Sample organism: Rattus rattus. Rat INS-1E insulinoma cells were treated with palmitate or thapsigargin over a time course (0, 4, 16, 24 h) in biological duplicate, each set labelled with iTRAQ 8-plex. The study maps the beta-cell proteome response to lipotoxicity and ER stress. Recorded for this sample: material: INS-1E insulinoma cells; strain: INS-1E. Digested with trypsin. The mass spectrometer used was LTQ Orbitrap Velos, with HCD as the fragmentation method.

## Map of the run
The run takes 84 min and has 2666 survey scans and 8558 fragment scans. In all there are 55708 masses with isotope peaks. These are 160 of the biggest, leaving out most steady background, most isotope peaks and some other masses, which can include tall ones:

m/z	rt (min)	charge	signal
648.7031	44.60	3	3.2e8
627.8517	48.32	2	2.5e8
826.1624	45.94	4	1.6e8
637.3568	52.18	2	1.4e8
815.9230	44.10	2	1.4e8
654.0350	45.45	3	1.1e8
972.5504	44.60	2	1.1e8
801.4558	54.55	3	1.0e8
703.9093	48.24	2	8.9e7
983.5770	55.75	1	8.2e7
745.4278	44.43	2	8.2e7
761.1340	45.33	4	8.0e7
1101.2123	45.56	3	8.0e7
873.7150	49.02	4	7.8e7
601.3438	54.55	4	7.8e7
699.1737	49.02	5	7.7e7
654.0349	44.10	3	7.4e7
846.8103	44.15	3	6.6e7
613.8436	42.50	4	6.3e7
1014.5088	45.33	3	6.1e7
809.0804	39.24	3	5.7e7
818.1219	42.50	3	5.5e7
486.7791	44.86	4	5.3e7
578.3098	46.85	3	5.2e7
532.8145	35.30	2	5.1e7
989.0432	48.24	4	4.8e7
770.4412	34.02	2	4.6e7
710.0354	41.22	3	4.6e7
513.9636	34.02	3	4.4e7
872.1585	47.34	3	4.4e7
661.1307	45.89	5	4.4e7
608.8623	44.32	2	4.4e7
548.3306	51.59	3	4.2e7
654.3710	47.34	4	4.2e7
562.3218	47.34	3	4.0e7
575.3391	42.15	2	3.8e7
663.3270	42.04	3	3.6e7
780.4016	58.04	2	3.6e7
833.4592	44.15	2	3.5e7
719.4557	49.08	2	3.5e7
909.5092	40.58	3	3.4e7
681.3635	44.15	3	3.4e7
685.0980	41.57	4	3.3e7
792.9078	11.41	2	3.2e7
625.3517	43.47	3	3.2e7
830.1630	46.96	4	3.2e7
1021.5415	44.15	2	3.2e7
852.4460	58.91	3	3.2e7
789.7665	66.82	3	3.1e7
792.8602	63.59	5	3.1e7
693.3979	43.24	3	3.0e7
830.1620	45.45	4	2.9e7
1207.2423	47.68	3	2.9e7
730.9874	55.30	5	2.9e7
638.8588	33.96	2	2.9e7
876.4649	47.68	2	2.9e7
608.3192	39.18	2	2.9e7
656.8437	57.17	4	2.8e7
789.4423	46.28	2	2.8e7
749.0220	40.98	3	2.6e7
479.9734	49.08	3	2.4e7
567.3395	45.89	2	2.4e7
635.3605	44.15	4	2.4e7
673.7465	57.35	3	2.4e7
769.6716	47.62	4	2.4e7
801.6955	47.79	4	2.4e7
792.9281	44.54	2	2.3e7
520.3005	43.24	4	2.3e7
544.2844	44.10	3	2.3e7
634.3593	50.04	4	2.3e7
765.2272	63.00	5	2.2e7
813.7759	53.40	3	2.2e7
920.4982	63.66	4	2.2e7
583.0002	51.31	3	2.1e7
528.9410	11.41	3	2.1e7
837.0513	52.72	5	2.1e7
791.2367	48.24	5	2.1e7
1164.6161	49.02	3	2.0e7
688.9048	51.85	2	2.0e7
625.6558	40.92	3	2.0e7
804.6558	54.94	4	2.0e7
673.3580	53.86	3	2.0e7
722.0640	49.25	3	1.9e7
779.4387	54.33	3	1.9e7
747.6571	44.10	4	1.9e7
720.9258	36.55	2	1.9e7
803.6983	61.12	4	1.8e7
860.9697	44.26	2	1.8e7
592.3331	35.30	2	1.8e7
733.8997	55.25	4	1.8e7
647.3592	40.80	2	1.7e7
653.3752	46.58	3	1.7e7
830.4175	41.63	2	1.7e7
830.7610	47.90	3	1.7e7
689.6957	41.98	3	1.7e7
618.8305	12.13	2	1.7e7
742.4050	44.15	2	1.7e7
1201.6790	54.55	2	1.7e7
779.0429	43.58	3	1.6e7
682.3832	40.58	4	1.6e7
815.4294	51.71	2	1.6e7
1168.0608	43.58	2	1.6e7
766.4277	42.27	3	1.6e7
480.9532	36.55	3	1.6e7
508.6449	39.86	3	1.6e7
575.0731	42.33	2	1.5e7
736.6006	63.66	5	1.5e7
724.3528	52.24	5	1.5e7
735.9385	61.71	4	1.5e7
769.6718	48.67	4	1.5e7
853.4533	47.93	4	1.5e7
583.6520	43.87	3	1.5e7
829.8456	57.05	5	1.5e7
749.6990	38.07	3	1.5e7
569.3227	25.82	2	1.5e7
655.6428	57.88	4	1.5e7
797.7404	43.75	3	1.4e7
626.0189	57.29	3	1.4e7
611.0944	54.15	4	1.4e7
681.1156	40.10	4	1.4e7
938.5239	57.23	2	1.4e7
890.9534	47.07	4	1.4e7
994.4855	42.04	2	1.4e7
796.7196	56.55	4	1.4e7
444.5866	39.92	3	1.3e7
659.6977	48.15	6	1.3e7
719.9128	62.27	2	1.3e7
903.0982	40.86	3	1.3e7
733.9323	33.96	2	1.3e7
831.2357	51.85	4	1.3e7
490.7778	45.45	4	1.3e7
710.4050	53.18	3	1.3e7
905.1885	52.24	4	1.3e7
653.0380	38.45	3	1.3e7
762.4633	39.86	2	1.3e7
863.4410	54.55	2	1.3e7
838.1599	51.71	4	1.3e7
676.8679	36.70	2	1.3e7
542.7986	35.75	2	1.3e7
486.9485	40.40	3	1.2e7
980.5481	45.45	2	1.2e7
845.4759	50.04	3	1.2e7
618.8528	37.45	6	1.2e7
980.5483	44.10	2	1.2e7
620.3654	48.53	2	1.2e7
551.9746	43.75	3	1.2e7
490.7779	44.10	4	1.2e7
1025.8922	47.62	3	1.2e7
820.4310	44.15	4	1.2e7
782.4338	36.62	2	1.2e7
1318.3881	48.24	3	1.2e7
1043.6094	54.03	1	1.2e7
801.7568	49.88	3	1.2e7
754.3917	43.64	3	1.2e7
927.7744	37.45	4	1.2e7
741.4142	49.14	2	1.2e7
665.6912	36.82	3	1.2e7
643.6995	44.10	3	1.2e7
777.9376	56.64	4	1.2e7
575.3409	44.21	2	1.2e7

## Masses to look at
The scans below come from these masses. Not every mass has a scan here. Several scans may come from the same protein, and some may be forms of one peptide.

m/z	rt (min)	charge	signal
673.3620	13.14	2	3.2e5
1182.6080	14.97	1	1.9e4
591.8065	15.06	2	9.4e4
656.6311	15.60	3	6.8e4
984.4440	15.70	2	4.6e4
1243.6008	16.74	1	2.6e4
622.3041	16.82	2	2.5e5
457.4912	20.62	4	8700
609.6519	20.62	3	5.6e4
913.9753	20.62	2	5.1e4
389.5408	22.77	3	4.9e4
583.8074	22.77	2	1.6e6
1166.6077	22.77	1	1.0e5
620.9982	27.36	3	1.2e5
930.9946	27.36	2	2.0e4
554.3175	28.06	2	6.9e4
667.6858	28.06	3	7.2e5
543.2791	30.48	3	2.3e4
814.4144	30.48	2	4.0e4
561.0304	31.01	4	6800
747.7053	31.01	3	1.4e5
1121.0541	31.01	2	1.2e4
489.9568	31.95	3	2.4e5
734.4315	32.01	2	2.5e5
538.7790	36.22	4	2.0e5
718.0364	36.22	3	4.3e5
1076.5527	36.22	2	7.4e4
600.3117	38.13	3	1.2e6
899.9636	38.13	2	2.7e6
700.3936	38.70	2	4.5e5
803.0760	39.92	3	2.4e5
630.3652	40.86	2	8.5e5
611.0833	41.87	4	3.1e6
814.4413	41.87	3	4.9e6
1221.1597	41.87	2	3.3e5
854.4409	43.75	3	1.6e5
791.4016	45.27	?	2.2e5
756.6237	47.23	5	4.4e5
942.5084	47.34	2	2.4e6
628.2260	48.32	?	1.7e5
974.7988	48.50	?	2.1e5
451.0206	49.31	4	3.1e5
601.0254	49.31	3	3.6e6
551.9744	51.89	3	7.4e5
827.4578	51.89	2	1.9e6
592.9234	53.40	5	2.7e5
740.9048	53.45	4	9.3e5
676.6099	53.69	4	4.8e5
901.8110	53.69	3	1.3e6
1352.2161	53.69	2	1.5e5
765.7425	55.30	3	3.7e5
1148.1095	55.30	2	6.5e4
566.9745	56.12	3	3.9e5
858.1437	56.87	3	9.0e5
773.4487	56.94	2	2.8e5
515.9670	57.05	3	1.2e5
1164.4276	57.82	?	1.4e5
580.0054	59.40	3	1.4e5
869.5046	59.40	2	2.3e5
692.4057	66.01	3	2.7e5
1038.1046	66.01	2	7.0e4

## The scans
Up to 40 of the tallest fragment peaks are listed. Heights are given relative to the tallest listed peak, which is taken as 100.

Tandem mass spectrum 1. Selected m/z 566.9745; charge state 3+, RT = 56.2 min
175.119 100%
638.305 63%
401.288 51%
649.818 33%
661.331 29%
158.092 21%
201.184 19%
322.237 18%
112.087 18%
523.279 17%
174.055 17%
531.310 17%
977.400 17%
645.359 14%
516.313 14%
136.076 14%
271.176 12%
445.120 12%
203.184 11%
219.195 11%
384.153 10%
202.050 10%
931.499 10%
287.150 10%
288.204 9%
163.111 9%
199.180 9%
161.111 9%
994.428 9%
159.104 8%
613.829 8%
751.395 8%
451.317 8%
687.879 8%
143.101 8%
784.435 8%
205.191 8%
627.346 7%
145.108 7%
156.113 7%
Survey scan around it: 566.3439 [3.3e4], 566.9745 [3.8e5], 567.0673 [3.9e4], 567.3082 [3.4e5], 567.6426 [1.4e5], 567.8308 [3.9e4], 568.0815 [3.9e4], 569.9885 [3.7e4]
Top candidate: (itraq8)-W(diox)DLFREDLLR - 90%
Ions assigned: 112.087 is Imm-R-NH3, 158.092 is y1-NH3, 175.119 is y1, 271.176 is y2-NH3, 288.204 is y2, 401.288 is y3, 516.313 is y4, 523.279 is b1, 531.310 is y8^2, 627.346 is y5-H2O, 638.305 is b2, 645.359 is y5, 649.818 is b7^2, 751.395 is b3, 784.435 is y6-NH3, 931.499 is y7-NH3

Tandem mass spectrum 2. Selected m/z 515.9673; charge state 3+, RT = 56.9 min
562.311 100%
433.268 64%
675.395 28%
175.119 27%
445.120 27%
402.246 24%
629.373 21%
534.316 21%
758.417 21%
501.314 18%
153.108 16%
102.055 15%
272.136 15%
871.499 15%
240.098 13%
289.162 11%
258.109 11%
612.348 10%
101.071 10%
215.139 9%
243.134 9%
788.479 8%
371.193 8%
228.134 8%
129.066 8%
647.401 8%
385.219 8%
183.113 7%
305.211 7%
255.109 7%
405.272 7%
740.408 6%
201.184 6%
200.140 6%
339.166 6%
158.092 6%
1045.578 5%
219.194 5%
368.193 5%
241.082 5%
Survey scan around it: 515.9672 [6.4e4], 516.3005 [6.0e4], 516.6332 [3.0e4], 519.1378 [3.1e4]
Top candidate: (itraq8)-QEILEQVLNR - 99%
Ions assigned: 101.071 is Imm-Q, 102.055 is Imm-E, 158.092 is y1-NH3, 175.119 is y1, 200.140 is internal QV-CO, 215.139 is internal EI-CO, 228.134 is internal QV, 240.098 is internal EQ-H2O, 243.134 is internal EI, 258.109 is internal EQ, 272.136 is y2-NH3, 289.162 is y2, 305.211 is intact tag, 371.193 is y6-NH3^2, 385.219 is y3-NH3, 402.246 is y3, 405.272 is a1, 433.268 is b1, 501.314 is y4, 534.316 is a2, 562.311 is b2, 612.348 is y5-NH3, 629.373 is y5, 647.401 is a3, 675.395 is b3, 740.408 is y6-H2O, 758.417 is y6, 788.479 is b4, 871.499 is y7, 1045.578 is b6

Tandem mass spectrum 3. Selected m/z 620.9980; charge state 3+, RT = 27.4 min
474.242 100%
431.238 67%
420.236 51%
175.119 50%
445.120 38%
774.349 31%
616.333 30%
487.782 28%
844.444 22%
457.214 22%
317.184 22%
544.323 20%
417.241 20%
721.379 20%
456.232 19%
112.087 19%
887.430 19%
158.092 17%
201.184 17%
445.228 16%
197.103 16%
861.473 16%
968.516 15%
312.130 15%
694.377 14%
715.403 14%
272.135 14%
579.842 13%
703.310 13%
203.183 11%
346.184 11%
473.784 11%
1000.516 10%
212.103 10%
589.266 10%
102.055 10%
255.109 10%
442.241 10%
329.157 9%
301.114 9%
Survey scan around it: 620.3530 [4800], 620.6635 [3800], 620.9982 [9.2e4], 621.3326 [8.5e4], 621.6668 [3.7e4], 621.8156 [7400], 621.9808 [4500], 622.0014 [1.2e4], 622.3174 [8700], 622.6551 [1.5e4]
Top candidate: (itraq8)-N(deam)GRVEIIANDQGNR - 99%
Ions assigned: 102.055 is Imm-E, 112.087 is Imm-R-NH3, 158.092 is y1-NH3, 175.119 is y1, 272.135 is y2-NH3, 301.114 is internal AND, 317.184 is b3^2, 329.157 is y3-NH3, 346.184 is y3, 420.236 is b1, 431.238 is b5^2, 442.241 is internal GRVE, 456.232 is y4-H2O, 457.214 is y4-NH3, 474.242 is y4, 487.782 is b6^2, 544.323 is b7^2, 579.842 is b8^2, 589.266 is y5, 616.333 is b3-NH3, 694.377 is b10^2, 703.310 is y6, 715.403 is b4-NH3, 721.379 is y13^2, 774.349 is y7, 844.444 is b5-NH3, 861.473 is b5, 887.430 is y8, 1000.516 is y9

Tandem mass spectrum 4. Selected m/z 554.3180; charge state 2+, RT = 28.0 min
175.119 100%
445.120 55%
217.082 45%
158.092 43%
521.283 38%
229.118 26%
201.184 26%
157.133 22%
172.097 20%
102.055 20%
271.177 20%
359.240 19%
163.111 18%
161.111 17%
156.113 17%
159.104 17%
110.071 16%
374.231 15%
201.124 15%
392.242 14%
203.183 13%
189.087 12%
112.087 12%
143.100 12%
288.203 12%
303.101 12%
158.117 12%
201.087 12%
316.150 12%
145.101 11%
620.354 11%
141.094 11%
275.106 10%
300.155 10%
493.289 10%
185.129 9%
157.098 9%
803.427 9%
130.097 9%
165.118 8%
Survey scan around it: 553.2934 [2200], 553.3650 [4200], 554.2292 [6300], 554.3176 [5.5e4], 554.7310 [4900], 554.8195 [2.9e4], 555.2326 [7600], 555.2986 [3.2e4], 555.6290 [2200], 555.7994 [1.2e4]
Top candidate: (itraq8)-SEVEALR - 95%
Ions assigned: 102.055 is Imm-E, 112.087 is Imm-R-NH3, 158.092 is y1-NH3, 175.119 is y1, 271.177 is y2-NH3, 288.203 is y2, 300.155 is internal VEA, 359.240 is y3, 392.242 is b1, 493.289 is a2, 521.283 is b2, 620.354 is b3

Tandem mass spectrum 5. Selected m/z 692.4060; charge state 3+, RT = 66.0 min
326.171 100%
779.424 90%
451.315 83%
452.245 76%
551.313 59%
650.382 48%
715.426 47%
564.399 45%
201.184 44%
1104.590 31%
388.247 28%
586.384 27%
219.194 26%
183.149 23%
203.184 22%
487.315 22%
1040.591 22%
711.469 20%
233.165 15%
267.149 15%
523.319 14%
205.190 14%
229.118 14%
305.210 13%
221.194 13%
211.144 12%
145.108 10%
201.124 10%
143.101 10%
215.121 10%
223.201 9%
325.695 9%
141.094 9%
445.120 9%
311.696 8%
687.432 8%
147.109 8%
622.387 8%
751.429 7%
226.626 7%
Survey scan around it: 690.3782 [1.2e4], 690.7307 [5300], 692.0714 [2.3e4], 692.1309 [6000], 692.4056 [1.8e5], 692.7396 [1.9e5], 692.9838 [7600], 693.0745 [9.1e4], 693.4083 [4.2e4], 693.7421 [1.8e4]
Top candidate: (itraq8)-M(ox)VVEPLDLFFLK(itraq8) - 99%
Ions assigned: 183.149 is internal PL-CO, 201.124 is internal VE-CO, 211.144 is internal PL, 229.118 is internal VE, 305.210 is intact tag, 326.171 is internal VEP, 451.315 is y1, 452.245 is b1, 487.315 is b2-CH4SO, 523.319 is a2, 551.313 is b2, 564.399 is y2, 586.384 is b3-CH4SO, 622.387 is a3, 650.382 is b3, 711.469 is y3, 715.426 is b4-CH4SO, 751.429 is a4, 779.424 is b4, 1040.591 is b7-CH4SO, 1104.590 is b7

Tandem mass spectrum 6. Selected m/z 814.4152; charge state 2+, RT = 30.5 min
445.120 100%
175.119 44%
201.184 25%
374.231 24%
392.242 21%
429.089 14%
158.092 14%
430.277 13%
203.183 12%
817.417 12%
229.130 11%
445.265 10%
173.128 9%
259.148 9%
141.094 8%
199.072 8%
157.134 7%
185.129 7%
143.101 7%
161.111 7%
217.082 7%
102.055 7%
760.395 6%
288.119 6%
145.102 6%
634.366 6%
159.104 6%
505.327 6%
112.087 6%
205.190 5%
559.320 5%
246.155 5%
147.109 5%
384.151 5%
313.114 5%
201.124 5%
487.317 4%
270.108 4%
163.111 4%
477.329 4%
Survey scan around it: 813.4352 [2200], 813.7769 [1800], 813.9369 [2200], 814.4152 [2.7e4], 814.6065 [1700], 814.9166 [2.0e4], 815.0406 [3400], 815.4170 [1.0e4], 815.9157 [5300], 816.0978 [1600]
Top candidate: (itraq8)-SLESM(ox)GGSEALAR - 99%
Ions assigned: 102.055 is Imm-E, 112.087 is Imm-R-NH3, 158.092 is y1-NH3, 175.119 is y1, 229.130 is y2-NH3, 246.155 is y2, 270.108 is internal SEA-H2O, 288.119 is internal SEA, 392.242 is b1, 430.277 is y4, 477.329 is a2, 487.317 is b2-H2O, 505.327 is b2, 559.320 is y5, 634.366 is b3, 760.395 is y8

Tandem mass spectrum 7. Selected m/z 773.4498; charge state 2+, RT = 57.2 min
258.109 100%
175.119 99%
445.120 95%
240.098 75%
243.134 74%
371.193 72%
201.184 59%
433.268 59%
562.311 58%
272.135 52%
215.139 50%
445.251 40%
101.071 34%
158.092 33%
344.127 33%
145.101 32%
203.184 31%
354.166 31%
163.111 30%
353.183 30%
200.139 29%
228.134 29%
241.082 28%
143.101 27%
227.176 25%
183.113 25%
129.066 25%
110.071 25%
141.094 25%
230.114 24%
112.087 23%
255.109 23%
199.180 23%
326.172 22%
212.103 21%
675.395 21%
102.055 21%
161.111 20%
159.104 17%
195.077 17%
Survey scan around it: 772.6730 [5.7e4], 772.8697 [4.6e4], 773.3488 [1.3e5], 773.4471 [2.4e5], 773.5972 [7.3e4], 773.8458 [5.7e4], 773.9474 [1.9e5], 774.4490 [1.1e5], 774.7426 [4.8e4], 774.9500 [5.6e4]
Same neutral mass as scan 2, in a different charge state and at about the same time. The peaks in common include that scan's b1, b2, b3 and y1.
Top candidate: (itraq8)-QEILEQVLNR - 90%
Ions assigned: 101.071 is Imm-Q, 102.055 is Imm-E, 112.087 is Imm-R-NH3, 158.092 is y1-NH3, 175.119 is y1, 272.135 is y2-NH3, 371.193 is y6-NH3^2, 433.268 is b1, 562.311 is b2, 675.395 is b3

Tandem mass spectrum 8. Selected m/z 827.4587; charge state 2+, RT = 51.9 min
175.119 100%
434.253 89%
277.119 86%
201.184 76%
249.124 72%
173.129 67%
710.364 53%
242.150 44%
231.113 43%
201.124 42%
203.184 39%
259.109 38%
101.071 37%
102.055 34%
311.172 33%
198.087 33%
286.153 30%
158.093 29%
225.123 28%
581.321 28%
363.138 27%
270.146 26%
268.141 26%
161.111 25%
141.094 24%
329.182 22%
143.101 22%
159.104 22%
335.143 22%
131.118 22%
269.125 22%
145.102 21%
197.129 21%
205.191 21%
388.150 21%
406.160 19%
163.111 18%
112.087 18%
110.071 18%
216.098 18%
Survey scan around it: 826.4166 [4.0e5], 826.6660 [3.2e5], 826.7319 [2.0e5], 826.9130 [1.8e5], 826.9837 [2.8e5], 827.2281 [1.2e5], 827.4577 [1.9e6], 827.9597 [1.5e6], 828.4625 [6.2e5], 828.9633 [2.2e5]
Top candidate: (itraq8)-EFELQSLSLQR - 90%
Ions assigned: 101.071 is Imm-Q, 102.055 is Imm-E, 112.087 is Imm-R-NH3, 158.093 is y1-NH3, 175.119 is y1, 286.153 is y2-NH3, 311.172 is internal LQS-H2O, 329.182 is internal LQS, 434.253 is b1, 581.321 is b2, 710.364 is b3

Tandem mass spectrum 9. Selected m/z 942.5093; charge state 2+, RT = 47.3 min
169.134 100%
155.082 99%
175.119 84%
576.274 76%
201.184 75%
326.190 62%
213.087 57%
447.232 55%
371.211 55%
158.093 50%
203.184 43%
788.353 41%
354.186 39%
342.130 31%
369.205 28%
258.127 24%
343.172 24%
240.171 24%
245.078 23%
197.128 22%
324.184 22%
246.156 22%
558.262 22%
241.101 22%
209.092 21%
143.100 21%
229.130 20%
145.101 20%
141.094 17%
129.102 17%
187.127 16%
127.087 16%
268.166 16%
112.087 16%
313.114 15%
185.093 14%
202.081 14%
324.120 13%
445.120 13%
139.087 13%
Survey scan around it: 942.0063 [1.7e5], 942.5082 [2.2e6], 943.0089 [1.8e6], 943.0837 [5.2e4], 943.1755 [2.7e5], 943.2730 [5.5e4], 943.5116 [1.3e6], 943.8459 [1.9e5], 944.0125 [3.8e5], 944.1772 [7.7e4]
Top candidate: none found

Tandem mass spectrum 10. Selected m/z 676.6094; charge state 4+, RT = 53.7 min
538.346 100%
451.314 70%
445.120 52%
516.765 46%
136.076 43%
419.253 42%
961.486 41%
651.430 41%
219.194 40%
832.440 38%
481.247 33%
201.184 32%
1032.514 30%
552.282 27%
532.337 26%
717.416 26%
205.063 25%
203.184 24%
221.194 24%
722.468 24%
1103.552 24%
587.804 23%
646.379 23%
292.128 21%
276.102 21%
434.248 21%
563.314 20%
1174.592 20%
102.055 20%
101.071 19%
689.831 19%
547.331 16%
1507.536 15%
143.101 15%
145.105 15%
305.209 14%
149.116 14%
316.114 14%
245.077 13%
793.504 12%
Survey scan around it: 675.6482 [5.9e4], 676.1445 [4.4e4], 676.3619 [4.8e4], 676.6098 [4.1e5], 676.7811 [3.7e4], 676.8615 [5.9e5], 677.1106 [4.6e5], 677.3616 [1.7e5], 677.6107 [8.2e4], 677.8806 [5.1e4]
Top candidate: (itraq8)-NINADEAAAM(ox)GAVYQAAALSK(itraq8) - 99%
Ions assigned: 101.071 is Imm-Q, 102.055 is Imm-E, 136.076 is Imm-Y, 205.063 is internal M(ox)G, 245.077 is internal DE, 276.102 is internal AM(ox)G, 292.128 is internal YQ, 305.209 is intact tag, 316.114 is internal ADE, 419.253 is b1, 451.314 is y1, 532.337 is b2, 538.346 is y2, 646.379 is b3, 651.430 is y3, 717.416 is b4, 722.468 is y4, 793.504 is y5, 832.440 is b5, 961.486 is b6, 1032.514 is b7, 1103.552 is b8, 1174.592 is b9

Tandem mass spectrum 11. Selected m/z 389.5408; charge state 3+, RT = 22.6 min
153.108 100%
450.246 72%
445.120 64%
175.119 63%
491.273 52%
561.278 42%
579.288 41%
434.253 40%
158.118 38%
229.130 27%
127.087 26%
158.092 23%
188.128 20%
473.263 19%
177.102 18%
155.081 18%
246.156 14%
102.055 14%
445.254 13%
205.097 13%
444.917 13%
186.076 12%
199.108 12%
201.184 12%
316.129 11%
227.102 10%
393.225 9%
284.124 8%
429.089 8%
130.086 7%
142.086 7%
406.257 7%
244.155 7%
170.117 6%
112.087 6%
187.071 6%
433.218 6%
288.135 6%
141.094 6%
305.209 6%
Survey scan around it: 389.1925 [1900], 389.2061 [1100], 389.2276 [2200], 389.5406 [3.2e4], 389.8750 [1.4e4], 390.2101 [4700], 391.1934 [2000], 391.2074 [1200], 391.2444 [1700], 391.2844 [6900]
Top candidate: (itraq8)-EGPEGFAR - 99%
Ions assigned: 102.055 is Imm-E, 112.087 is Imm-R-NH3, 127.087 is internal GP-CO, 155.081 is internal GP, 158.092 is y1-NH3, 175.119 is y1, 177.102 is internal GF-CO, 187.071 is internal EG, 199.108 is internal PE-CO, 205.097 is internal GF, 227.102 is internal PE, 229.130 is y2-NH3, 246.156 is y2, 284.124 is internal GPE, 305.209 is intact tag, 393.225 is y3, 406.257 is a1, 433.218 is y4-NH3, 434.253 is b1, 450.246 is y4, 473.263 is b2-H2O, 491.273 is b2, 561.278 is y5-H2O, 579.288 is y5

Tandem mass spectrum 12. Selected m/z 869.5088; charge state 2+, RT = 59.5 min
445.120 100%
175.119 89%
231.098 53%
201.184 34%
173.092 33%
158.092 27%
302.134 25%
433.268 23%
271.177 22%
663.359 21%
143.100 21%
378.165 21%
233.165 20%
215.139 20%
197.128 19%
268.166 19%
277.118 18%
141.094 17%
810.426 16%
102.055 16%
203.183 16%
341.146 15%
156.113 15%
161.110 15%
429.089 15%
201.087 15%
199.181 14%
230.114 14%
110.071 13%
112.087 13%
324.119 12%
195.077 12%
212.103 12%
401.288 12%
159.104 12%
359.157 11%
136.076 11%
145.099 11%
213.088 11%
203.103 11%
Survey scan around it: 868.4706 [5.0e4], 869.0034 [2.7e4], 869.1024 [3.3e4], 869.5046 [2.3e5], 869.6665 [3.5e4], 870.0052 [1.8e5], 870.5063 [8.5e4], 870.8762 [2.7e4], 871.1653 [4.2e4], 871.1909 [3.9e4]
Top candidate: (itraq8)-QTEFIITAEILR - 90%
Ions assigned: 102.055 is Imm-E, 112.087 is Imm-R-NH3, 158.092 is y1-NH3, 175.119 is y1, 271.177 is y2-NH3, 302.134 is internal TAE, 378.165 is internal TEF, 401.288 is y3, 433.268 is b1, 663.359 is b3, 810.426 is b4

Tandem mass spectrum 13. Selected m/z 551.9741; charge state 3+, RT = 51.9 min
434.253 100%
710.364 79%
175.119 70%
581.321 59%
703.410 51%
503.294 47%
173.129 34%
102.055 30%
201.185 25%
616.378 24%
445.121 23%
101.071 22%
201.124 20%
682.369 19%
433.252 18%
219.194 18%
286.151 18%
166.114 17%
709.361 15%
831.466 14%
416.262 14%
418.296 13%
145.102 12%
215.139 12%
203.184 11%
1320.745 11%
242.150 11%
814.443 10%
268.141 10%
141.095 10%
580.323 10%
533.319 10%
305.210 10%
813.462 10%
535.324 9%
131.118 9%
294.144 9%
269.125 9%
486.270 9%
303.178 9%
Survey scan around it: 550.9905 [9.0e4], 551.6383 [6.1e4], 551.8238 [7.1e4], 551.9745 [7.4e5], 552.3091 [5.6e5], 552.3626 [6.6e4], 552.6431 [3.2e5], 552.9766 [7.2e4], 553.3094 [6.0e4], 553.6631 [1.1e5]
Same neutral mass as scan 8, at another charge and at about the same time. Shared peaks include scan 8's b1, b2, b3 and y1.
Top candidate: (itraq8)-EFELQSLSLQR - 99%
Ions assigned: 101.071 is Imm-Q, 102.055 is Imm-E, 173.129 is internal SL-CO, 175.119 is y1, 201.124 is internal SL, 242.150 is internal LQ, 286.151 is y2-NH3, 303.178 is y2, 305.210 is intact tag, 416.262 is y3, 434.253 is b1, 486.270 is y4-NH3, 503.294 is y4, 581.321 is b2, 616.378 is y5, 682.369 is a3, 703.410 is y6, 710.364 is b3, 813.462 is y7-H2O, 814.443 is y7-NH3, 831.466 is y7

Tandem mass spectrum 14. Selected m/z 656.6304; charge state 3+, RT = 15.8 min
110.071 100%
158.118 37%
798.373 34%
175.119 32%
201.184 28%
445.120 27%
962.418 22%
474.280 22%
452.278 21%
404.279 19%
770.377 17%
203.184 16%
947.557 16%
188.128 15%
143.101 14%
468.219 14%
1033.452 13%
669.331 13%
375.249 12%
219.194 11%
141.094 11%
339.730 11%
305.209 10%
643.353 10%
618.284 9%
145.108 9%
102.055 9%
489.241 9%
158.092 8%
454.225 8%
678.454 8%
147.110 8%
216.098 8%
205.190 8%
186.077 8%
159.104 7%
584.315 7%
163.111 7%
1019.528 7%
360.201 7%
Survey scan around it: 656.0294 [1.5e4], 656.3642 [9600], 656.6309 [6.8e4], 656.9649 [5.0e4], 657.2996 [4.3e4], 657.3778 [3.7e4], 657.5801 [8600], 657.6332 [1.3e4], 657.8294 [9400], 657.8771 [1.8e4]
Top candidate: (itraq8)-FC(cam)GEHAGSAEEENAR - 99%
Ions assigned: 102.055 is Imm-E, 110.071 is Imm-H, 158.092 is y1-NH3, 175.119 is y1, 216.098 is internal AGS, 305.209 is intact tag, 360.201 is y3, 452.278 is b1, 468.219 is b5^2, 489.241 is y4, 584.315 is a2, 618.284 is y5, 669.331 is b3, 770.377 is a4, 798.373 is b4, 962.418 is y9, 1033.452 is y10

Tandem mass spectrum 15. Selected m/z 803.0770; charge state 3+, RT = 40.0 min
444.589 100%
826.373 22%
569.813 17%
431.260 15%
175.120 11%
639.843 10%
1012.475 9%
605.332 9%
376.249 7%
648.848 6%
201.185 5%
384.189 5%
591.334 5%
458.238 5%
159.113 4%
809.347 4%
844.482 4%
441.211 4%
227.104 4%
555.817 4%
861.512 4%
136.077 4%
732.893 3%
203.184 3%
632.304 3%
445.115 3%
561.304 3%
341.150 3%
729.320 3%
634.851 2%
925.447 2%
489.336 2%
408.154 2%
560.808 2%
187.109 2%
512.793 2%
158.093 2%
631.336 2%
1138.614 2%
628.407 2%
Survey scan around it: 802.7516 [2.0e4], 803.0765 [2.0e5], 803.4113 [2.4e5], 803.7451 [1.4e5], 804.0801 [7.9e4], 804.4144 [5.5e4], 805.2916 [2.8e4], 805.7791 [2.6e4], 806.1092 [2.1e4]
Top candidate: (itraq8)-ALRTDYNASVSVPD(-h2o)SSGPER - 80%
Ions assigned: 136.077 is Imm-Y, 158.093 is y1-NH3, 159.113 is internal SV-CO, 175.120 is y1, 187.109 is internal SV, 227.104 is internal PE, 376.249 is b1, 384.189 is y3-NH3, 431.260 is b5^2, 441.211 is y4-NH3, 458.238 is y4, 489.336 is b2, 512.793 is b6^2, 560.808 is b7-H2O^2, 561.304 is b7-NH3^2, 569.813 is b7^2, 605.332 is b8^2, 628.407 is b3-NH3, 632.304 is y6, 639.843 is b9-H2O^2, 648.848 is b9^2, 729.320 is y7, 732.893 is b11-H2O^2, 809.347 is y8-NH3, 826.373 is y8, 844.482 is b5-NH3, 861.512 is b5, 925.447 is y9, 1012.475 is y10, 1138.614 is b7

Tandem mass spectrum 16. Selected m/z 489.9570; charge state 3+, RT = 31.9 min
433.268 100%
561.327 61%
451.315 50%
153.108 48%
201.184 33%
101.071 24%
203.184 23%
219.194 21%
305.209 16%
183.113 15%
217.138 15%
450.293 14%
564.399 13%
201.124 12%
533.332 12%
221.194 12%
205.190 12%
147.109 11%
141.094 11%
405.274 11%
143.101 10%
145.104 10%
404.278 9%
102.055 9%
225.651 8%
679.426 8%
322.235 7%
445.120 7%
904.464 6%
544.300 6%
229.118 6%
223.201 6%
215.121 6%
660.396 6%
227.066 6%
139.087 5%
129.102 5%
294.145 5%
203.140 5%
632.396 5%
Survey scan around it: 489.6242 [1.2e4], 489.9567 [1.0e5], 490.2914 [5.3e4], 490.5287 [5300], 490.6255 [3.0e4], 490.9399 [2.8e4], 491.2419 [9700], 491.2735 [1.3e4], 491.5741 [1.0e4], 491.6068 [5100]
Top candidate: (itraq8)-QQVEDLK(itraq8) - 99%
Ions assigned: 101.071 is Imm-Q, 102.055 is Imm-E, 201.124 is internal VE-CO, 229.118 is internal VE, 305.209 is intact tag, 405.274 is a1, 433.268 is b1, 451.315 is y1, 533.332 is a2, 544.300 is b2-NH3, 561.327 is b2, 564.399 is y2, 632.396 is a3, 660.396 is b3, 679.426 is y3, 904.464 is b5

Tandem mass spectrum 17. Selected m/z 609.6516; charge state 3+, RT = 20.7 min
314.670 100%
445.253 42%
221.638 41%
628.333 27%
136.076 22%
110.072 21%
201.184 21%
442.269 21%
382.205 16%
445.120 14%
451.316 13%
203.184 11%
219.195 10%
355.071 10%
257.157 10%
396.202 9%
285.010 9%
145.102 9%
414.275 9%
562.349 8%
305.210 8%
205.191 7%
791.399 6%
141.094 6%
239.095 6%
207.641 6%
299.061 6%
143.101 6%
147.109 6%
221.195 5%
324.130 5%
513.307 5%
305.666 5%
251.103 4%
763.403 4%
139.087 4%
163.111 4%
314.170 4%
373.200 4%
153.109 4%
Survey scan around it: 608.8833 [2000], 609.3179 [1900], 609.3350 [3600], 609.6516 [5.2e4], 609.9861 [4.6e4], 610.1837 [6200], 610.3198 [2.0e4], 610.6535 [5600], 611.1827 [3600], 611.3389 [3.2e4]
Top candidate: (itraq8)-HADYLNDDQK(itraq8) - 95%
Ions assigned: 110.072 is Imm-H, 136.076 is Imm-Y, 221.638 is b1^2, 257.157 is b2^2, 305.210 is intact tag, 305.666 is b3-H2O^2, 314.670 is b3^2, 396.202 is b4^2, 414.275 is a1, 442.269 is b1, 451.316 is y1, 513.307 is b2, 562.349 is y2-NH3, 628.333 is b3, 763.403 is a4, 791.399 is b4

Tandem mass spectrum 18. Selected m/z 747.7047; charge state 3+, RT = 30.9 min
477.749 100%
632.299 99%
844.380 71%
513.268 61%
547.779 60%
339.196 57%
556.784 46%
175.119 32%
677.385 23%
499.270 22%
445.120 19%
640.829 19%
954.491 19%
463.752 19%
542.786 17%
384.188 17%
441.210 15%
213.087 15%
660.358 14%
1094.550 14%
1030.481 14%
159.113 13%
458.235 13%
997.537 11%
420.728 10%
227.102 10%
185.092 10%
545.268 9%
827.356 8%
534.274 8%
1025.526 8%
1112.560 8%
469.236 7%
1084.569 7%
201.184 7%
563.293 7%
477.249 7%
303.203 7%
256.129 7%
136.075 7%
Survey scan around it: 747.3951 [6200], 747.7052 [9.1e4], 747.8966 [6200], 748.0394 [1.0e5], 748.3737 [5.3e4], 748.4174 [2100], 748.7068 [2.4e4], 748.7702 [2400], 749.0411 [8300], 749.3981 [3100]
Top candidate: (itraq8)-RTDYNASVSVPDSSGPER - 99%
Ions assigned: 136.075 is Imm-Y, 175.119 is y1, 185.092 is internal PD-CO, 213.087 is internal PD, 227.102 is internal PE, 339.196 is b3^2, 384.188 is y3-NH3, 420.728 is b4^2, 441.210 is y4-NH3, 458.235 is y4, 469.236 is b5-NH3^2, 477.749 is b5^2, 513.268 is b6^2, 545.268 is y5, 547.779 is b7-H2O^2, 556.784 is b7^2, 632.299 is y6, 640.829 is b9-H2O^2, 660.358 is b3-NH3, 677.385 is b3, 827.356 is y8-NH3, 844.380 is y8, 954.491 is b5, 997.537 is a6, 1025.526 is b6, 1030.481 is y10, 1084.569 is a7, 1094.550 is b7-H2O, 1112.560 is b7

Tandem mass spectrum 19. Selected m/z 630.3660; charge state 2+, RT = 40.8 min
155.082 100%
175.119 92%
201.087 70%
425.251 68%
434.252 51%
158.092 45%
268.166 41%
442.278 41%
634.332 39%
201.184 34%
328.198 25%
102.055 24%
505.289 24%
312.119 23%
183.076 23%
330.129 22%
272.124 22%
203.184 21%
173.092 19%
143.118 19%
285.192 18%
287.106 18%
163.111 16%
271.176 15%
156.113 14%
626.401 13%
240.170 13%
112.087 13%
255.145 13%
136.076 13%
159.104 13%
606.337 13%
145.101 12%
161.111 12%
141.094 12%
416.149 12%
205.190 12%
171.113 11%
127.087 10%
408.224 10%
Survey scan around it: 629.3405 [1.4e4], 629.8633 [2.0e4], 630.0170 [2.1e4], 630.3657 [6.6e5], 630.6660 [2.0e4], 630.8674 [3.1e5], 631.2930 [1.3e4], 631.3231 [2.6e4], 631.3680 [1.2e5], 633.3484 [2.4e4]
Top candidate: (itraq8)-EAEALPGLR - 98%
Ions assigned: 102.055 is Imm-E, 112.087 is Imm-R-NH3, 158.092 is y1-NH3, 175.119 is y1, 268.166 is internal LPG, 271.176 is y2-NH3, 272.124 is internal AEA, 328.198 is y3-NH3, 425.251 is y4-NH3, 434.252 is b1, 442.278 is y4, 505.289 is b2, 606.337 is a3, 626.401 is y6, 634.332 is b3

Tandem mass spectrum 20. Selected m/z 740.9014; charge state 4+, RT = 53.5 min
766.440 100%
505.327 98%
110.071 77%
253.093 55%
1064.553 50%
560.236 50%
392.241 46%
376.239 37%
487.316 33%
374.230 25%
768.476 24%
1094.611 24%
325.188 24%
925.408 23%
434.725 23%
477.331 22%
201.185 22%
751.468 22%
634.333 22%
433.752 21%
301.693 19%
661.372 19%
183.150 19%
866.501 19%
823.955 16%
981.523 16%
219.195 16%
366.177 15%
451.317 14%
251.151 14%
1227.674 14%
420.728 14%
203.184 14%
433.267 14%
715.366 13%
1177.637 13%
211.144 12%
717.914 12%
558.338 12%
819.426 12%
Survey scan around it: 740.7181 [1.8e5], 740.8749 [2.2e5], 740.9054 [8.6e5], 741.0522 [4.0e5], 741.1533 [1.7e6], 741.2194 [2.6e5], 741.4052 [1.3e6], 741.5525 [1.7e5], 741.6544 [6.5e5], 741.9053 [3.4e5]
Top candidate: (itraq8)-SLPPYSDIHDPLNILDDSGRK(itraq8) - 99%
Ions assigned: 110.071 is Imm-H, 183.150 is internal LP-CO, 211.144 is internal LP, 251.151 is internal IH, 253.093 is internal HD, 325.188 is internal PLN, 366.177 is internal DIH, 376.239 is y4^2, 392.241 is b1, 433.752 is y5^2, 451.317 is y1, 477.331 is a2, 487.316 is b2-H2O, 505.327 is b2, 560.236 is internal PPYSD, 661.372 is y9^2, 715.366 is b10^2, 717.914 is y10^2, 751.468 is y4, 766.440 is y11^2, 819.426 is y19^3, 823.955 is y12^2, 866.501 is y5, 981.523 is y6, 1064.553 is b7, 1094.611 is y7, 1177.637 is b8

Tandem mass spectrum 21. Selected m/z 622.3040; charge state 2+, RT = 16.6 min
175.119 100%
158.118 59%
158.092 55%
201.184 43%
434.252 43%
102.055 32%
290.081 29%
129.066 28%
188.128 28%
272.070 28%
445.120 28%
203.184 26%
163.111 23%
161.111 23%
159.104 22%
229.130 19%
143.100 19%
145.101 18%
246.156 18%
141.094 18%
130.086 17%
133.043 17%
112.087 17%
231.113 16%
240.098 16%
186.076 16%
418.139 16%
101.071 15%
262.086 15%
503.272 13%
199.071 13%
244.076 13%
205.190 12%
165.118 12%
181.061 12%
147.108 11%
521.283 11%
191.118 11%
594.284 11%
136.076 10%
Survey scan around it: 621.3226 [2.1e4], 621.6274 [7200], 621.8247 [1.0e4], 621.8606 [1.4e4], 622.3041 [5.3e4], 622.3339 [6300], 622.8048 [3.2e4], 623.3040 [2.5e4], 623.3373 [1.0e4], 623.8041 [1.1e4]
Top candidate: (itraq8)-EC(cam)EQFAR - 99%
Ions assigned: 101.071 is Imm-Q, 102.055 is Imm-E, 112.087 is Imm-R-NH3, 133.043 is Imm-C(cam), 158.092 is y1-NH3, 175.119 is y1, 229.130 is y2-NH3, 246.156 is y2, 418.139 is internal C(cam)EQ, 434.252 is b1, 503.272 is y4-H2O, 521.283 is y4, 594.284 is b2

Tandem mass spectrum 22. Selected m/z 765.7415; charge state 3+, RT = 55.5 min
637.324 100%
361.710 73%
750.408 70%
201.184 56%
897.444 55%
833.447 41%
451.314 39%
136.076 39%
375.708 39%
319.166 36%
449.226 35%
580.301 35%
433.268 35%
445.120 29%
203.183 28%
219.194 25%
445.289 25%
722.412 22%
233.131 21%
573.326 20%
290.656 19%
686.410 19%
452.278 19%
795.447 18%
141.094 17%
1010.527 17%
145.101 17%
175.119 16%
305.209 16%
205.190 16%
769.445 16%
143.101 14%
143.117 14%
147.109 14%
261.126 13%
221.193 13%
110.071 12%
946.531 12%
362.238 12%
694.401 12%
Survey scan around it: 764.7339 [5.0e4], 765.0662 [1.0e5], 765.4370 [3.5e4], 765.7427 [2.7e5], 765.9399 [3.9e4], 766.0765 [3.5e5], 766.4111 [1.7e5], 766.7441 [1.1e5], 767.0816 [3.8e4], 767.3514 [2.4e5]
Top candidate: (itraq8)-GAM(ox)GIM(ox)LVYDITNEK(itraq8) - 99%
Ions assigned: 136.076 is Imm-Y, 305.209 is intact tag, 433.268 is b2, 451.314 is y1, 573.326 is b4-CH4SO, 580.301 is b3, 637.324 is b4, 686.410 is b5-CH4SO, 694.401 is y3, 722.412 is a5, 750.408 is b5, 795.447 is y4, 833.447 is b6-CH4SO, 897.444 is b6, 946.531 is b7-CH4SO, 1010.527 is b7

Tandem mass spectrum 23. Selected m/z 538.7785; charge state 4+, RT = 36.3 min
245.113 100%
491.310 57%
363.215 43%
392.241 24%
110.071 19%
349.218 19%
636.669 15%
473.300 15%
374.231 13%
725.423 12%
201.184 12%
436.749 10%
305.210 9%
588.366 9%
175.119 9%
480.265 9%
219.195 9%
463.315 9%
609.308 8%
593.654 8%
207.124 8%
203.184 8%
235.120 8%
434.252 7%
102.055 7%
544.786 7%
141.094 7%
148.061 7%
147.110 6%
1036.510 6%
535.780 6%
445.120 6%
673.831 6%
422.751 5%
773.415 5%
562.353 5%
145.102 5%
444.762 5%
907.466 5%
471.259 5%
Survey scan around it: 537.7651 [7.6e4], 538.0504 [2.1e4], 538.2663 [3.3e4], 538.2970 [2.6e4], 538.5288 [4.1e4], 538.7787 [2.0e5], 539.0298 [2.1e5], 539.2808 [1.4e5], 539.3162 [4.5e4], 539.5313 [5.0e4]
Top candidate: (itraq8)-SVPHFSEEEK(itraq8)EPE - 99%
Ions assigned: 102.055 is Imm-E, 110.071 is Imm-H, 148.061 is y1, 207.124 is internal PH-CO, 235.120 is internal PH, 245.113 is y2, 305.210 is intact tag, 363.215 is b4^2, 392.241 is b1, 436.749 is b5^2, 463.315 is a2, 471.259 is b6-H2O^2, 473.300 is b2-H2O, 480.265 is b6^2, 491.310 is b2, 535.780 is b7-H2O^2, 544.786 is b7^2, 562.353 is internal EK(itraq8), 588.366 is b3, 593.654 is b10^3, 609.308 is b8^2, 636.669 is b11^3, 673.831 is b9^2, 725.423 is b4

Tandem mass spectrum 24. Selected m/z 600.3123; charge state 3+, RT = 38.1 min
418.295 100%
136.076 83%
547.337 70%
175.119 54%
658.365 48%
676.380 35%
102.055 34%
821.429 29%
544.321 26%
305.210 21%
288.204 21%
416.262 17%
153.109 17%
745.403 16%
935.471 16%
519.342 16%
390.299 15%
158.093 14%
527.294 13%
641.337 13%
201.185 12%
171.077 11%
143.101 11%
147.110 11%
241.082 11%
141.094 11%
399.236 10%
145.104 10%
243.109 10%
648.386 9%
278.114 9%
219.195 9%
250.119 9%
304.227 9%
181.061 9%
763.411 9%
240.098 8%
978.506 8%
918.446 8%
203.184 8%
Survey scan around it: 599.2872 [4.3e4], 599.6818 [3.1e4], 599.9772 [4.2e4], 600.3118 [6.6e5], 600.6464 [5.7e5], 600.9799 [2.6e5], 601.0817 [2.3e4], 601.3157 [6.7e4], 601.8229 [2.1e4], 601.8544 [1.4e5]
Top candidate: (itraq8)-LEESTNYNQQLR - 99%
Ions assigned: 102.055 is Imm-E, 136.076 is Imm-Y, 158.093 is y1-NH3, 175.119 is y1, 243.109 is internal NQ, 250.119 is internal NY-CO, 278.114 is internal NY, 288.204 is y2, 305.210 is intact tag, 390.299 is a1, 399.236 is y3-NH3, 416.262 is y3, 418.295 is b1, 519.342 is a2, 527.294 is y4-NH3, 544.321 is y4, 547.337 is b2, 641.337 is y5-NH3, 648.386 is a3, 658.365 is y5, 676.380 is b3, 745.403 is b4-H2O, 763.411 is b4, 821.429 is y6, 918.446 is y7-NH3, 935.471 is y7, 978.506 is b6

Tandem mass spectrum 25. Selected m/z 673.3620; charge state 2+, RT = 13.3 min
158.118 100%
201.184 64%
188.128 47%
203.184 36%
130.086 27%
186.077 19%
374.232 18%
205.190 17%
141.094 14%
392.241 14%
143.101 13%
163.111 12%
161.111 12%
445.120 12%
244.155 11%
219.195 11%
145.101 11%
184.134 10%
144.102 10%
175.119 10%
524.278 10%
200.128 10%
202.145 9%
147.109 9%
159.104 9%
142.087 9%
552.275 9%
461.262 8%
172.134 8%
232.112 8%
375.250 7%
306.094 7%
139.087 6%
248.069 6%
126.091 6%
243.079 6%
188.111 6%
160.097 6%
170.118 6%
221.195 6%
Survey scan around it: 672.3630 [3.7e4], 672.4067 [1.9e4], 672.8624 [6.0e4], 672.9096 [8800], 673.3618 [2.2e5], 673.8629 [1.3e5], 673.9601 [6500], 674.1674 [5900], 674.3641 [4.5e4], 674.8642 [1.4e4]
Top candidate: unidentified

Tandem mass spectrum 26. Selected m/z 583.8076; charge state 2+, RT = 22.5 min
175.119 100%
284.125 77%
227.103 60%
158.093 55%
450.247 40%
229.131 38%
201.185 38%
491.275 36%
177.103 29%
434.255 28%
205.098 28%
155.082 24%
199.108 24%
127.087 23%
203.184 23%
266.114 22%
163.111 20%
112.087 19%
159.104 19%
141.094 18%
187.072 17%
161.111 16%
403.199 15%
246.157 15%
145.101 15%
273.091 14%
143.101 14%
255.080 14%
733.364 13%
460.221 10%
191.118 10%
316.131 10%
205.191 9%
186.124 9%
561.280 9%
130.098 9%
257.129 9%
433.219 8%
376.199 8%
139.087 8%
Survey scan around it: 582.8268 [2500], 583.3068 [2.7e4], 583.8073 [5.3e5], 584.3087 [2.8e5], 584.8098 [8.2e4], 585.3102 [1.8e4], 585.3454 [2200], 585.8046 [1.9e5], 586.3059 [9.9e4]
The same neutral mass as scan 11, in a different charge state and at about the same time. The peaks in common include scan 11's b1, b2, y1, y2 and y4.
Top candidate: (itraq8)-EGPEGFAR - 99%
Ions assigned: 112.087 is Imm-R-NH3, 158.093 is y1-NH3, 175.119 is y1, 229.131 is y2-NH3, 246.157 is y2, 266.114 is internal GPE-H2O, 284.125 is internal GPE, 376.199 is y3-NH3, 433.219 is y4-NH3, 434.255 is b1, 450.247 is y4, 491.275 is b2, 561.280 is y5-H2O, 733.364 is y7

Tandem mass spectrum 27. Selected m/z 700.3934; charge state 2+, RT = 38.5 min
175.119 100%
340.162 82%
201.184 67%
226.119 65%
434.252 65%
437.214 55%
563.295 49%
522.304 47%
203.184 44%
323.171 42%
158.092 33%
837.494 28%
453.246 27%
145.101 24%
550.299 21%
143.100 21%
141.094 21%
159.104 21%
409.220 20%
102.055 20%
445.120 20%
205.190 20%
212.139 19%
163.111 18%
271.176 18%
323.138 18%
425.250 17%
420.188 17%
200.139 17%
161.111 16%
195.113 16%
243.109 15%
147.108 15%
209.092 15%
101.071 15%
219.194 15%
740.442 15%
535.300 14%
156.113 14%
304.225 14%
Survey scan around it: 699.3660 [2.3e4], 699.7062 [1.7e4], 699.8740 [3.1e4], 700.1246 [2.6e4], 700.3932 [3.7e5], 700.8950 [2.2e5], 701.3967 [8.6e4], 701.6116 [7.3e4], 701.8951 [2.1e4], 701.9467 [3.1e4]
Top candidate: (itraq8)-EEPPQNLLR - 90%
Ions assigned: 101.071 is Imm-Q, 102.055 is Imm-E, 158.092 is y1-NH3, 175.119 is y1, 271.176 is y2-NH3, 323.171 is internal PPQ, 340.162 is internal PQN, 434.252 is b1, 437.214 is internal PPQN, 453.246 is internal PQNL, 535.300 is a2, 550.299 is internal PPQNL, 563.295 is b2, 740.442 is y6, 837.494 is y7

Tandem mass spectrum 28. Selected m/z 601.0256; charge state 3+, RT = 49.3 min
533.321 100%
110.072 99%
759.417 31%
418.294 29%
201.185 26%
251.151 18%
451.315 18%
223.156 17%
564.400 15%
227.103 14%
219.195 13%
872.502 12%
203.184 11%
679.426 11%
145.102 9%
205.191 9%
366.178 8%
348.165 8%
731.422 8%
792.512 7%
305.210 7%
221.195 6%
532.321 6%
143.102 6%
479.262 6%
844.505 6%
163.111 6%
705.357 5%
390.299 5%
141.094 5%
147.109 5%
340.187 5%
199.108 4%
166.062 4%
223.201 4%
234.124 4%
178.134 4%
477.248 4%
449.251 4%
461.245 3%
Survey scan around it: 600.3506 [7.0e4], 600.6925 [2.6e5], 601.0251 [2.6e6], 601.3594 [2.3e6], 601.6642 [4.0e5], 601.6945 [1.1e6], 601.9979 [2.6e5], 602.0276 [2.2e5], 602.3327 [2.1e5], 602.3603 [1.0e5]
Top candidate: (itraq8)-LDPELHLDIK(itraq8) - 99%
Ions assigned: 110.072 is Imm-H, 199.108 is internal PE-CO, 223.156 is internal LH-CO, 227.103 is internal PE, 251.151 is internal LH, 305.210 is intact tag, 340.187 is internal PEL, 366.178 is internal HLD, 390.299 is a1, 418.294 is b1, 451.315 is y1, 477.248 is internal PELH, 479.262 is internal LHLD, 533.321 is b2, 564.400 is y2, 679.426 is y3, 705.357 is internal PELHLD, 731.422 is a4, 759.417 is b4, 792.512 is y4, 844.505 is a5, 872.502 is b5

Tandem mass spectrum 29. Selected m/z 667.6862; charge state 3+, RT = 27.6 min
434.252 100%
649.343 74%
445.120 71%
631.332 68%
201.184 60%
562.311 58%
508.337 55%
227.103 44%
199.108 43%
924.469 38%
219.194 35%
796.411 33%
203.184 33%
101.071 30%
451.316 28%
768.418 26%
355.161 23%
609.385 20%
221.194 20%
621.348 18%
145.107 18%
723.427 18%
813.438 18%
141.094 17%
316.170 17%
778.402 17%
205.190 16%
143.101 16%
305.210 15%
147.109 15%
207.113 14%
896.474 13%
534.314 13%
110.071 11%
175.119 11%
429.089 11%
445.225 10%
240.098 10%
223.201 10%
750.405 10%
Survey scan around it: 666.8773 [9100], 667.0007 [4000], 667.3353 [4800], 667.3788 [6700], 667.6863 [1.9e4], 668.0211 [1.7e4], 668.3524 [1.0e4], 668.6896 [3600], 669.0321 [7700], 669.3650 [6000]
Top candidate: (itraq8)-EQSFQPEQNTGK(itraq8) - 99%
Ions assigned: 101.071 is Imm-Q, 199.108 is internal PE-CO, 227.103 is internal PE, 305.210 is intact tag, 355.161 is internal QPE, 434.252 is b1, 451.316 is y1, 508.337 is y2, 534.314 is a2, 562.311 is b2, 609.385 is y3, 621.348 is a3, 631.332 is b3-H2O, 649.343 is b3, 723.427 is y4, 768.418 is a4, 778.402 is b4-H2O, 796.411 is b4, 896.474 is a5, 924.469 is b5

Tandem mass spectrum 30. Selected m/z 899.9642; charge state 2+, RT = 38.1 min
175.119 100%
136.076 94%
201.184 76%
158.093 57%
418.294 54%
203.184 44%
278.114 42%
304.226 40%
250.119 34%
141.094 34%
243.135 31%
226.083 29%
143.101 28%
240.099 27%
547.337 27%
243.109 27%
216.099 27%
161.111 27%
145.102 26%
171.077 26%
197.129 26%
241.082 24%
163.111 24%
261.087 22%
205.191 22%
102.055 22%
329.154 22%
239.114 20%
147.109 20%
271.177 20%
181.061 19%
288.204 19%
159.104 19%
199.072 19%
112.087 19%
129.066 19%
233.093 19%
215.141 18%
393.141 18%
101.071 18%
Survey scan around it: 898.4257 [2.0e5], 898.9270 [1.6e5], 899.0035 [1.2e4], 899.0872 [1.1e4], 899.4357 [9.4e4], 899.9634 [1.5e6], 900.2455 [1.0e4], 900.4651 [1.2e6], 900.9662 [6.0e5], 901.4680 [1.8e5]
The same neutral mass as scan 24, at another charge and at about the same time. The peaks in common include scan 24's b1, b2, y1 and y2.
Top candidate: (itraq8)-LEESTNYNQQLR - 90%
Ions assigned: 101.071 is Imm-Q, 102.055 is Imm-E, 112.087 is Imm-R-NH3, 136.076 is Imm-Y, 158.093 is y1-NH3, 175.119 is y1, 271.177 is y2-NH3, 288.204 is y2, 418.294 is b1, 547.337 is b2

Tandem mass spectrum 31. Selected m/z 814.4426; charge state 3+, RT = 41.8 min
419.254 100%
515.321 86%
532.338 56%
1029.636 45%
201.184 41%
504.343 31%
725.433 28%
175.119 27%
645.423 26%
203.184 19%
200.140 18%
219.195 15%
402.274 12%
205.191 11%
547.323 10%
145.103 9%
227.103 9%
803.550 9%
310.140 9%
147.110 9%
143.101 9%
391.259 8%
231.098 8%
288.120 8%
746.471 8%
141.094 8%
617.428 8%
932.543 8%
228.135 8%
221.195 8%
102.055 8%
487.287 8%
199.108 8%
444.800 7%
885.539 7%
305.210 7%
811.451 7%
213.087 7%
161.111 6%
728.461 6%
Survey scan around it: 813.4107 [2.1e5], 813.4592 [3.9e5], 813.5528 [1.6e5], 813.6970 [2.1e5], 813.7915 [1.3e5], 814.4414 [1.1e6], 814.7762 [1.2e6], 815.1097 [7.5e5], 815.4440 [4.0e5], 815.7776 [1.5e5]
Top candidate: (itraq8)-NLLTGETEADPEM(ox)IK(itraq8)R - 90%
Ions assigned: 102.055 is Imm-E, 175.119 is y1, 199.108 is internal PE-CO, 213.087 is internal DP, 227.103 is internal PE, 231.098 is internal ET, 288.120 is internal TGE, 305.210 is intact tag, 391.259 is a1, 419.254 is b1, 504.343 is a2, 515.321 is b2-NH3, 532.338 is b2, 547.323 is y6^2, 617.428 is a3, 645.423 is b3, 728.461 is b4-H2O, 746.471 is b4, 803.550 is y4-CH4SO, 932.543 is b6, 1029.636 is y6-CH4SO

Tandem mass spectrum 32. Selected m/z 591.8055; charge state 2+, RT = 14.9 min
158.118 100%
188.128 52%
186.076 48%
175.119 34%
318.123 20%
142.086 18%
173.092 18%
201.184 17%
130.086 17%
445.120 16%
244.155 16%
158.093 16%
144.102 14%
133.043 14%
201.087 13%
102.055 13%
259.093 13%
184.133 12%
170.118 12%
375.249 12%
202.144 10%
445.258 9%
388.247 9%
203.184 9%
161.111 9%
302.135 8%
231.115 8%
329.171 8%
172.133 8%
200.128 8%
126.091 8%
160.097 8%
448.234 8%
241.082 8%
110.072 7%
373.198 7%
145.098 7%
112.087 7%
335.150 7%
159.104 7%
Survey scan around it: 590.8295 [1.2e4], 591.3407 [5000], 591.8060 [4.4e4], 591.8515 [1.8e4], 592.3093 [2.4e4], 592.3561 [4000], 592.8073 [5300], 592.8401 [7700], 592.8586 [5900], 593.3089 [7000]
Top candidate: (itraq8)-TAEEIC(cam)R - 90%
Ions assigned: 102.055 is Imm-E, 112.087 is Imm-R-NH3, 133.043 is Imm-C(cam), 158.093 is y1-NH3, 175.119 is y1, 318.123 is y2-NH3, 335.150 is y2, 448.234 is y3

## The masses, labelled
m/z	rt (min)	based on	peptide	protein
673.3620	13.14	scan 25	unassigned	-
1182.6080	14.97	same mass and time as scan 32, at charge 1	(itraq8)-TAEEIC(cam)R	Fmnl3
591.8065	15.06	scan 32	(itraq8)-TAEEIC(cam)R	Fmnl3
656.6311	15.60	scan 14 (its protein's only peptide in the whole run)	(itraq8)-FC(cam)GEHAGSAEEENAR	Trmt13 (rests on one peptide)
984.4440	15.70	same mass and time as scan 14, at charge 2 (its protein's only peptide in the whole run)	(itraq8)-FC(cam)GEHAGSAEEENAR	Trmt13 (rests on one peptide)
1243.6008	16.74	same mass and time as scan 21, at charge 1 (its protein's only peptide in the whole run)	(itraq8)-EC(cam)EQFAR	Exoc6b (rests on one peptide)
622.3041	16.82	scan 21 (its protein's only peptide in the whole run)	(itraq8)-EC(cam)EQFAR	Exoc6b (rests on one peptide)
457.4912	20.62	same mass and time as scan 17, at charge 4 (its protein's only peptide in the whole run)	(itraq8)-HADYLNDDQK(itraq8)	Myo5a (rests on one peptide)
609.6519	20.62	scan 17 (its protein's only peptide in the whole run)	(itraq8)-HADYLNDDQK(itraq8)	Myo5a (rests on one peptide)
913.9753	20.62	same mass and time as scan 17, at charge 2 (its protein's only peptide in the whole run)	(itraq8)-HADYLNDDQK(itraq8)	Myo5a (rests on one peptide)
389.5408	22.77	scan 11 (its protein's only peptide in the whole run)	(itraq8)-EGPEGFAR	Pc (rests on one peptide)
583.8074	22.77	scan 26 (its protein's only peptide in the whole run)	(itraq8)-EGPEGFAR	Pc (rests on one peptide)
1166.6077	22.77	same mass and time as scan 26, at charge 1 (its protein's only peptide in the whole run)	(itraq8)-EGPEGFAR	Pc (rests on one peptide)
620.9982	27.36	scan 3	(itraq8)-N(deam)GRVEIIANDQGNR	Hspa5
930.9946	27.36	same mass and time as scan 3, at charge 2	(itraq8)-N(deam)GRVEIIANDQGNR	Hspa5
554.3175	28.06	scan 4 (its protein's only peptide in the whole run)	(itraq8)-SEVEALR	Rabgap1 (rests on one peptide)
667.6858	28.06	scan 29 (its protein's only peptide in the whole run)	(itraq8)-EQSFQPEQNTGK(itraq8)	Wdr18 (rests on one peptide)
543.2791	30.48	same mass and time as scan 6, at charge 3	(itraq8)-SLESM(ox)GGSEALAR	Fmnl3
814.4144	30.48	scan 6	(itraq8)-SLESM(ox)GGSEALAR	Fmnl3
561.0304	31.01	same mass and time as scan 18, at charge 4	(itraq8)-RTDYNASVSVPDSSGPER	Hnrnpk
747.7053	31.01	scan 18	(itraq8)-RTDYNASVSVPDSSGPER	Hnrnpk
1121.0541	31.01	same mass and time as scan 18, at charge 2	(itraq8)-RTDYNASVSVPDSSGPER	Hnrnpk
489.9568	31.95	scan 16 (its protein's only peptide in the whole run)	(itraq8)-QQVEDLK(itraq8)	Usf1 (rests on one peptide)
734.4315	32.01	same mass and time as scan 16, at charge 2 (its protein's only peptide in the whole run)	(itraq8)-QQVEDLK(itraq8)	Usf1 (rests on one peptide)
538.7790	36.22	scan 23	(itraq8)-SVPHFSEEEK(itraq8)EPE	Scg5
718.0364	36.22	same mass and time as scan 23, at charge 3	(itraq8)-SVPHFSEEEK(itraq8)EPE	Scg5
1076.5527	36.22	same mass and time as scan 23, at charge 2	(itraq8)-SVPHFSEEEK(itraq8)EPE	Scg5
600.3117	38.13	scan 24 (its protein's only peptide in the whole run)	(itraq8)-LEESTNYNQQLR	Ccdc88a (rests on one peptide)
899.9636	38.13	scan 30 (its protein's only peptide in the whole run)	(itraq8)-LEESTNYNQQLR	Ccdc88a (rests on one peptide)
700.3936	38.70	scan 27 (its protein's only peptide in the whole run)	(itraq8)-EEPPQNLLR	Pcmtd1 (rests on one peptide)
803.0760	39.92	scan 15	(itraq8)-ALRTDYNASVSVPD(-h2o)SSGPER (uncertain)	Hnrnpk, if the peptide is right
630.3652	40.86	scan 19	(itraq8)-EAEALPGLR	Mtcl2
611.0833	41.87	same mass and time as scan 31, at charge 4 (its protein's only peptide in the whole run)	(itraq8)-NLLTGETEADPEM(ox)IK(itraq8)R	Clptm1 (rests on one peptide)
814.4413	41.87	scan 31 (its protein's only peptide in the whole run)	(itraq8)-NLLTGETEADPEM(ox)IK(itraq8)R	Clptm1 (rests on one peptide)
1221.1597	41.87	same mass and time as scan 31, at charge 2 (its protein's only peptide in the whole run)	(itraq8)-NLLTGETEADPEM(ox)IK(itraq8)R	Clptm1 (rests on one peptide)
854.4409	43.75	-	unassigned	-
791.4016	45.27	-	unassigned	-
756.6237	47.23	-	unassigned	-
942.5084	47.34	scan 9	unassigned	-
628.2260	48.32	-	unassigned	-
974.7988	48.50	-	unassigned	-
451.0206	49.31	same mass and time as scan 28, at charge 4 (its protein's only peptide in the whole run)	(itraq8)-LDPELHLDIK(itraq8)	Ilf2 (rests on one peptide)
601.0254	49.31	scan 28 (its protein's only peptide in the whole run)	(itraq8)-LDPELHLDIK(itraq8)	Ilf2 (rests on one peptide)
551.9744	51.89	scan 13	(itraq8)-EFELQSLSLQR	Mtcl2
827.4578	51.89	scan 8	(itraq8)-EFELQSLSLQR	Mtcl2
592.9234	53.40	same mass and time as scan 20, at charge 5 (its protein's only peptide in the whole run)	(itraq8)-SLPPYSDIHDPLNILDDSGRK(itraq8)	Rfx6 (rests on one peptide)
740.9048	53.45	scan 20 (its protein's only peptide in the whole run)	(itraq8)-SLPPYSDIHDPLNILDDSGRK(itraq8)	Rfx6 (rests on one peptide)
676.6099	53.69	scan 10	(itraq8)-NINADEAAAM(ox)GAVYQAAALSK(itraq8)	Hyou1
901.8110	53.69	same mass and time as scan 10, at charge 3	(itraq8)-NINADEAAAM(ox)GAVYQAAALSK(itraq8)	Hyou1
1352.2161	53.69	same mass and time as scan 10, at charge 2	(itraq8)-NINADEAAAM(ox)GAVYQAAALSK(itraq8)	Hyou1
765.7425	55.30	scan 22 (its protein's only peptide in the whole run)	(itraq8)-GAM(ox)GIM(ox)LVYDITNEK(itraq8)	Rab8a (or a close relative) (rests on one peptide)
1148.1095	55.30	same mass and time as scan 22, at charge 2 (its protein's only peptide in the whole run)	(itraq8)-GAM(ox)GIM(ox)LVYDITNEK(itraq8)	Rab8a (or a close relative) (rests on one peptide)
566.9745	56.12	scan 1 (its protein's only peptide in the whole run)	(itraq8)-W(diox)DLFREDLLR	Poglut1 (rests on one peptide)
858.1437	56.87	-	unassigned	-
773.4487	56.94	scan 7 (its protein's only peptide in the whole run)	(itraq8)-QEILEQVLNR	Fanci (rests on one peptide)
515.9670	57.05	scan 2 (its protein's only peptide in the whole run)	(itraq8)-QEILEQVLNR	Fanci (rests on one peptide)
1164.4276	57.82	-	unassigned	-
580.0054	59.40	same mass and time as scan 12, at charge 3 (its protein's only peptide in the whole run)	(itraq8)-QTEFIITAEILR	Tsc2 (rests on one peptide)
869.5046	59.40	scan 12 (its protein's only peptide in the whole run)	(itraq8)-QTEFIITAEILR	Tsc2 (rests on one peptide)
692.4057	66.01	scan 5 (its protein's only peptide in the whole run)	(itraq8)-M(ox)VVEPLDLFFLK(itraq8)	Prp2l1 (rests on one peptide)
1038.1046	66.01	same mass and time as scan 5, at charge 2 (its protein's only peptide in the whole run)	(itraq8)-M(ox)VVEPLDLFFLK(itraq8)	Prp2l1 (rests on one peptide)

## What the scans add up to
- Scans 6 and 32: 2 peptides of Formin-like 3 (Fmnl3, A0A8I6A3S6, Rattus norvegicus). These scans cover residues 477-489 and 658-664 of its 1087 residues.
- Scans 8, 13 and 19: 2 peptides of Microtubule crosslinking factor 2 (Mtcl2, A0A8I5ZZ05, Rattus norvegicus). These scans cover residues 887-895 and 1112-1122 of its 1897 residues.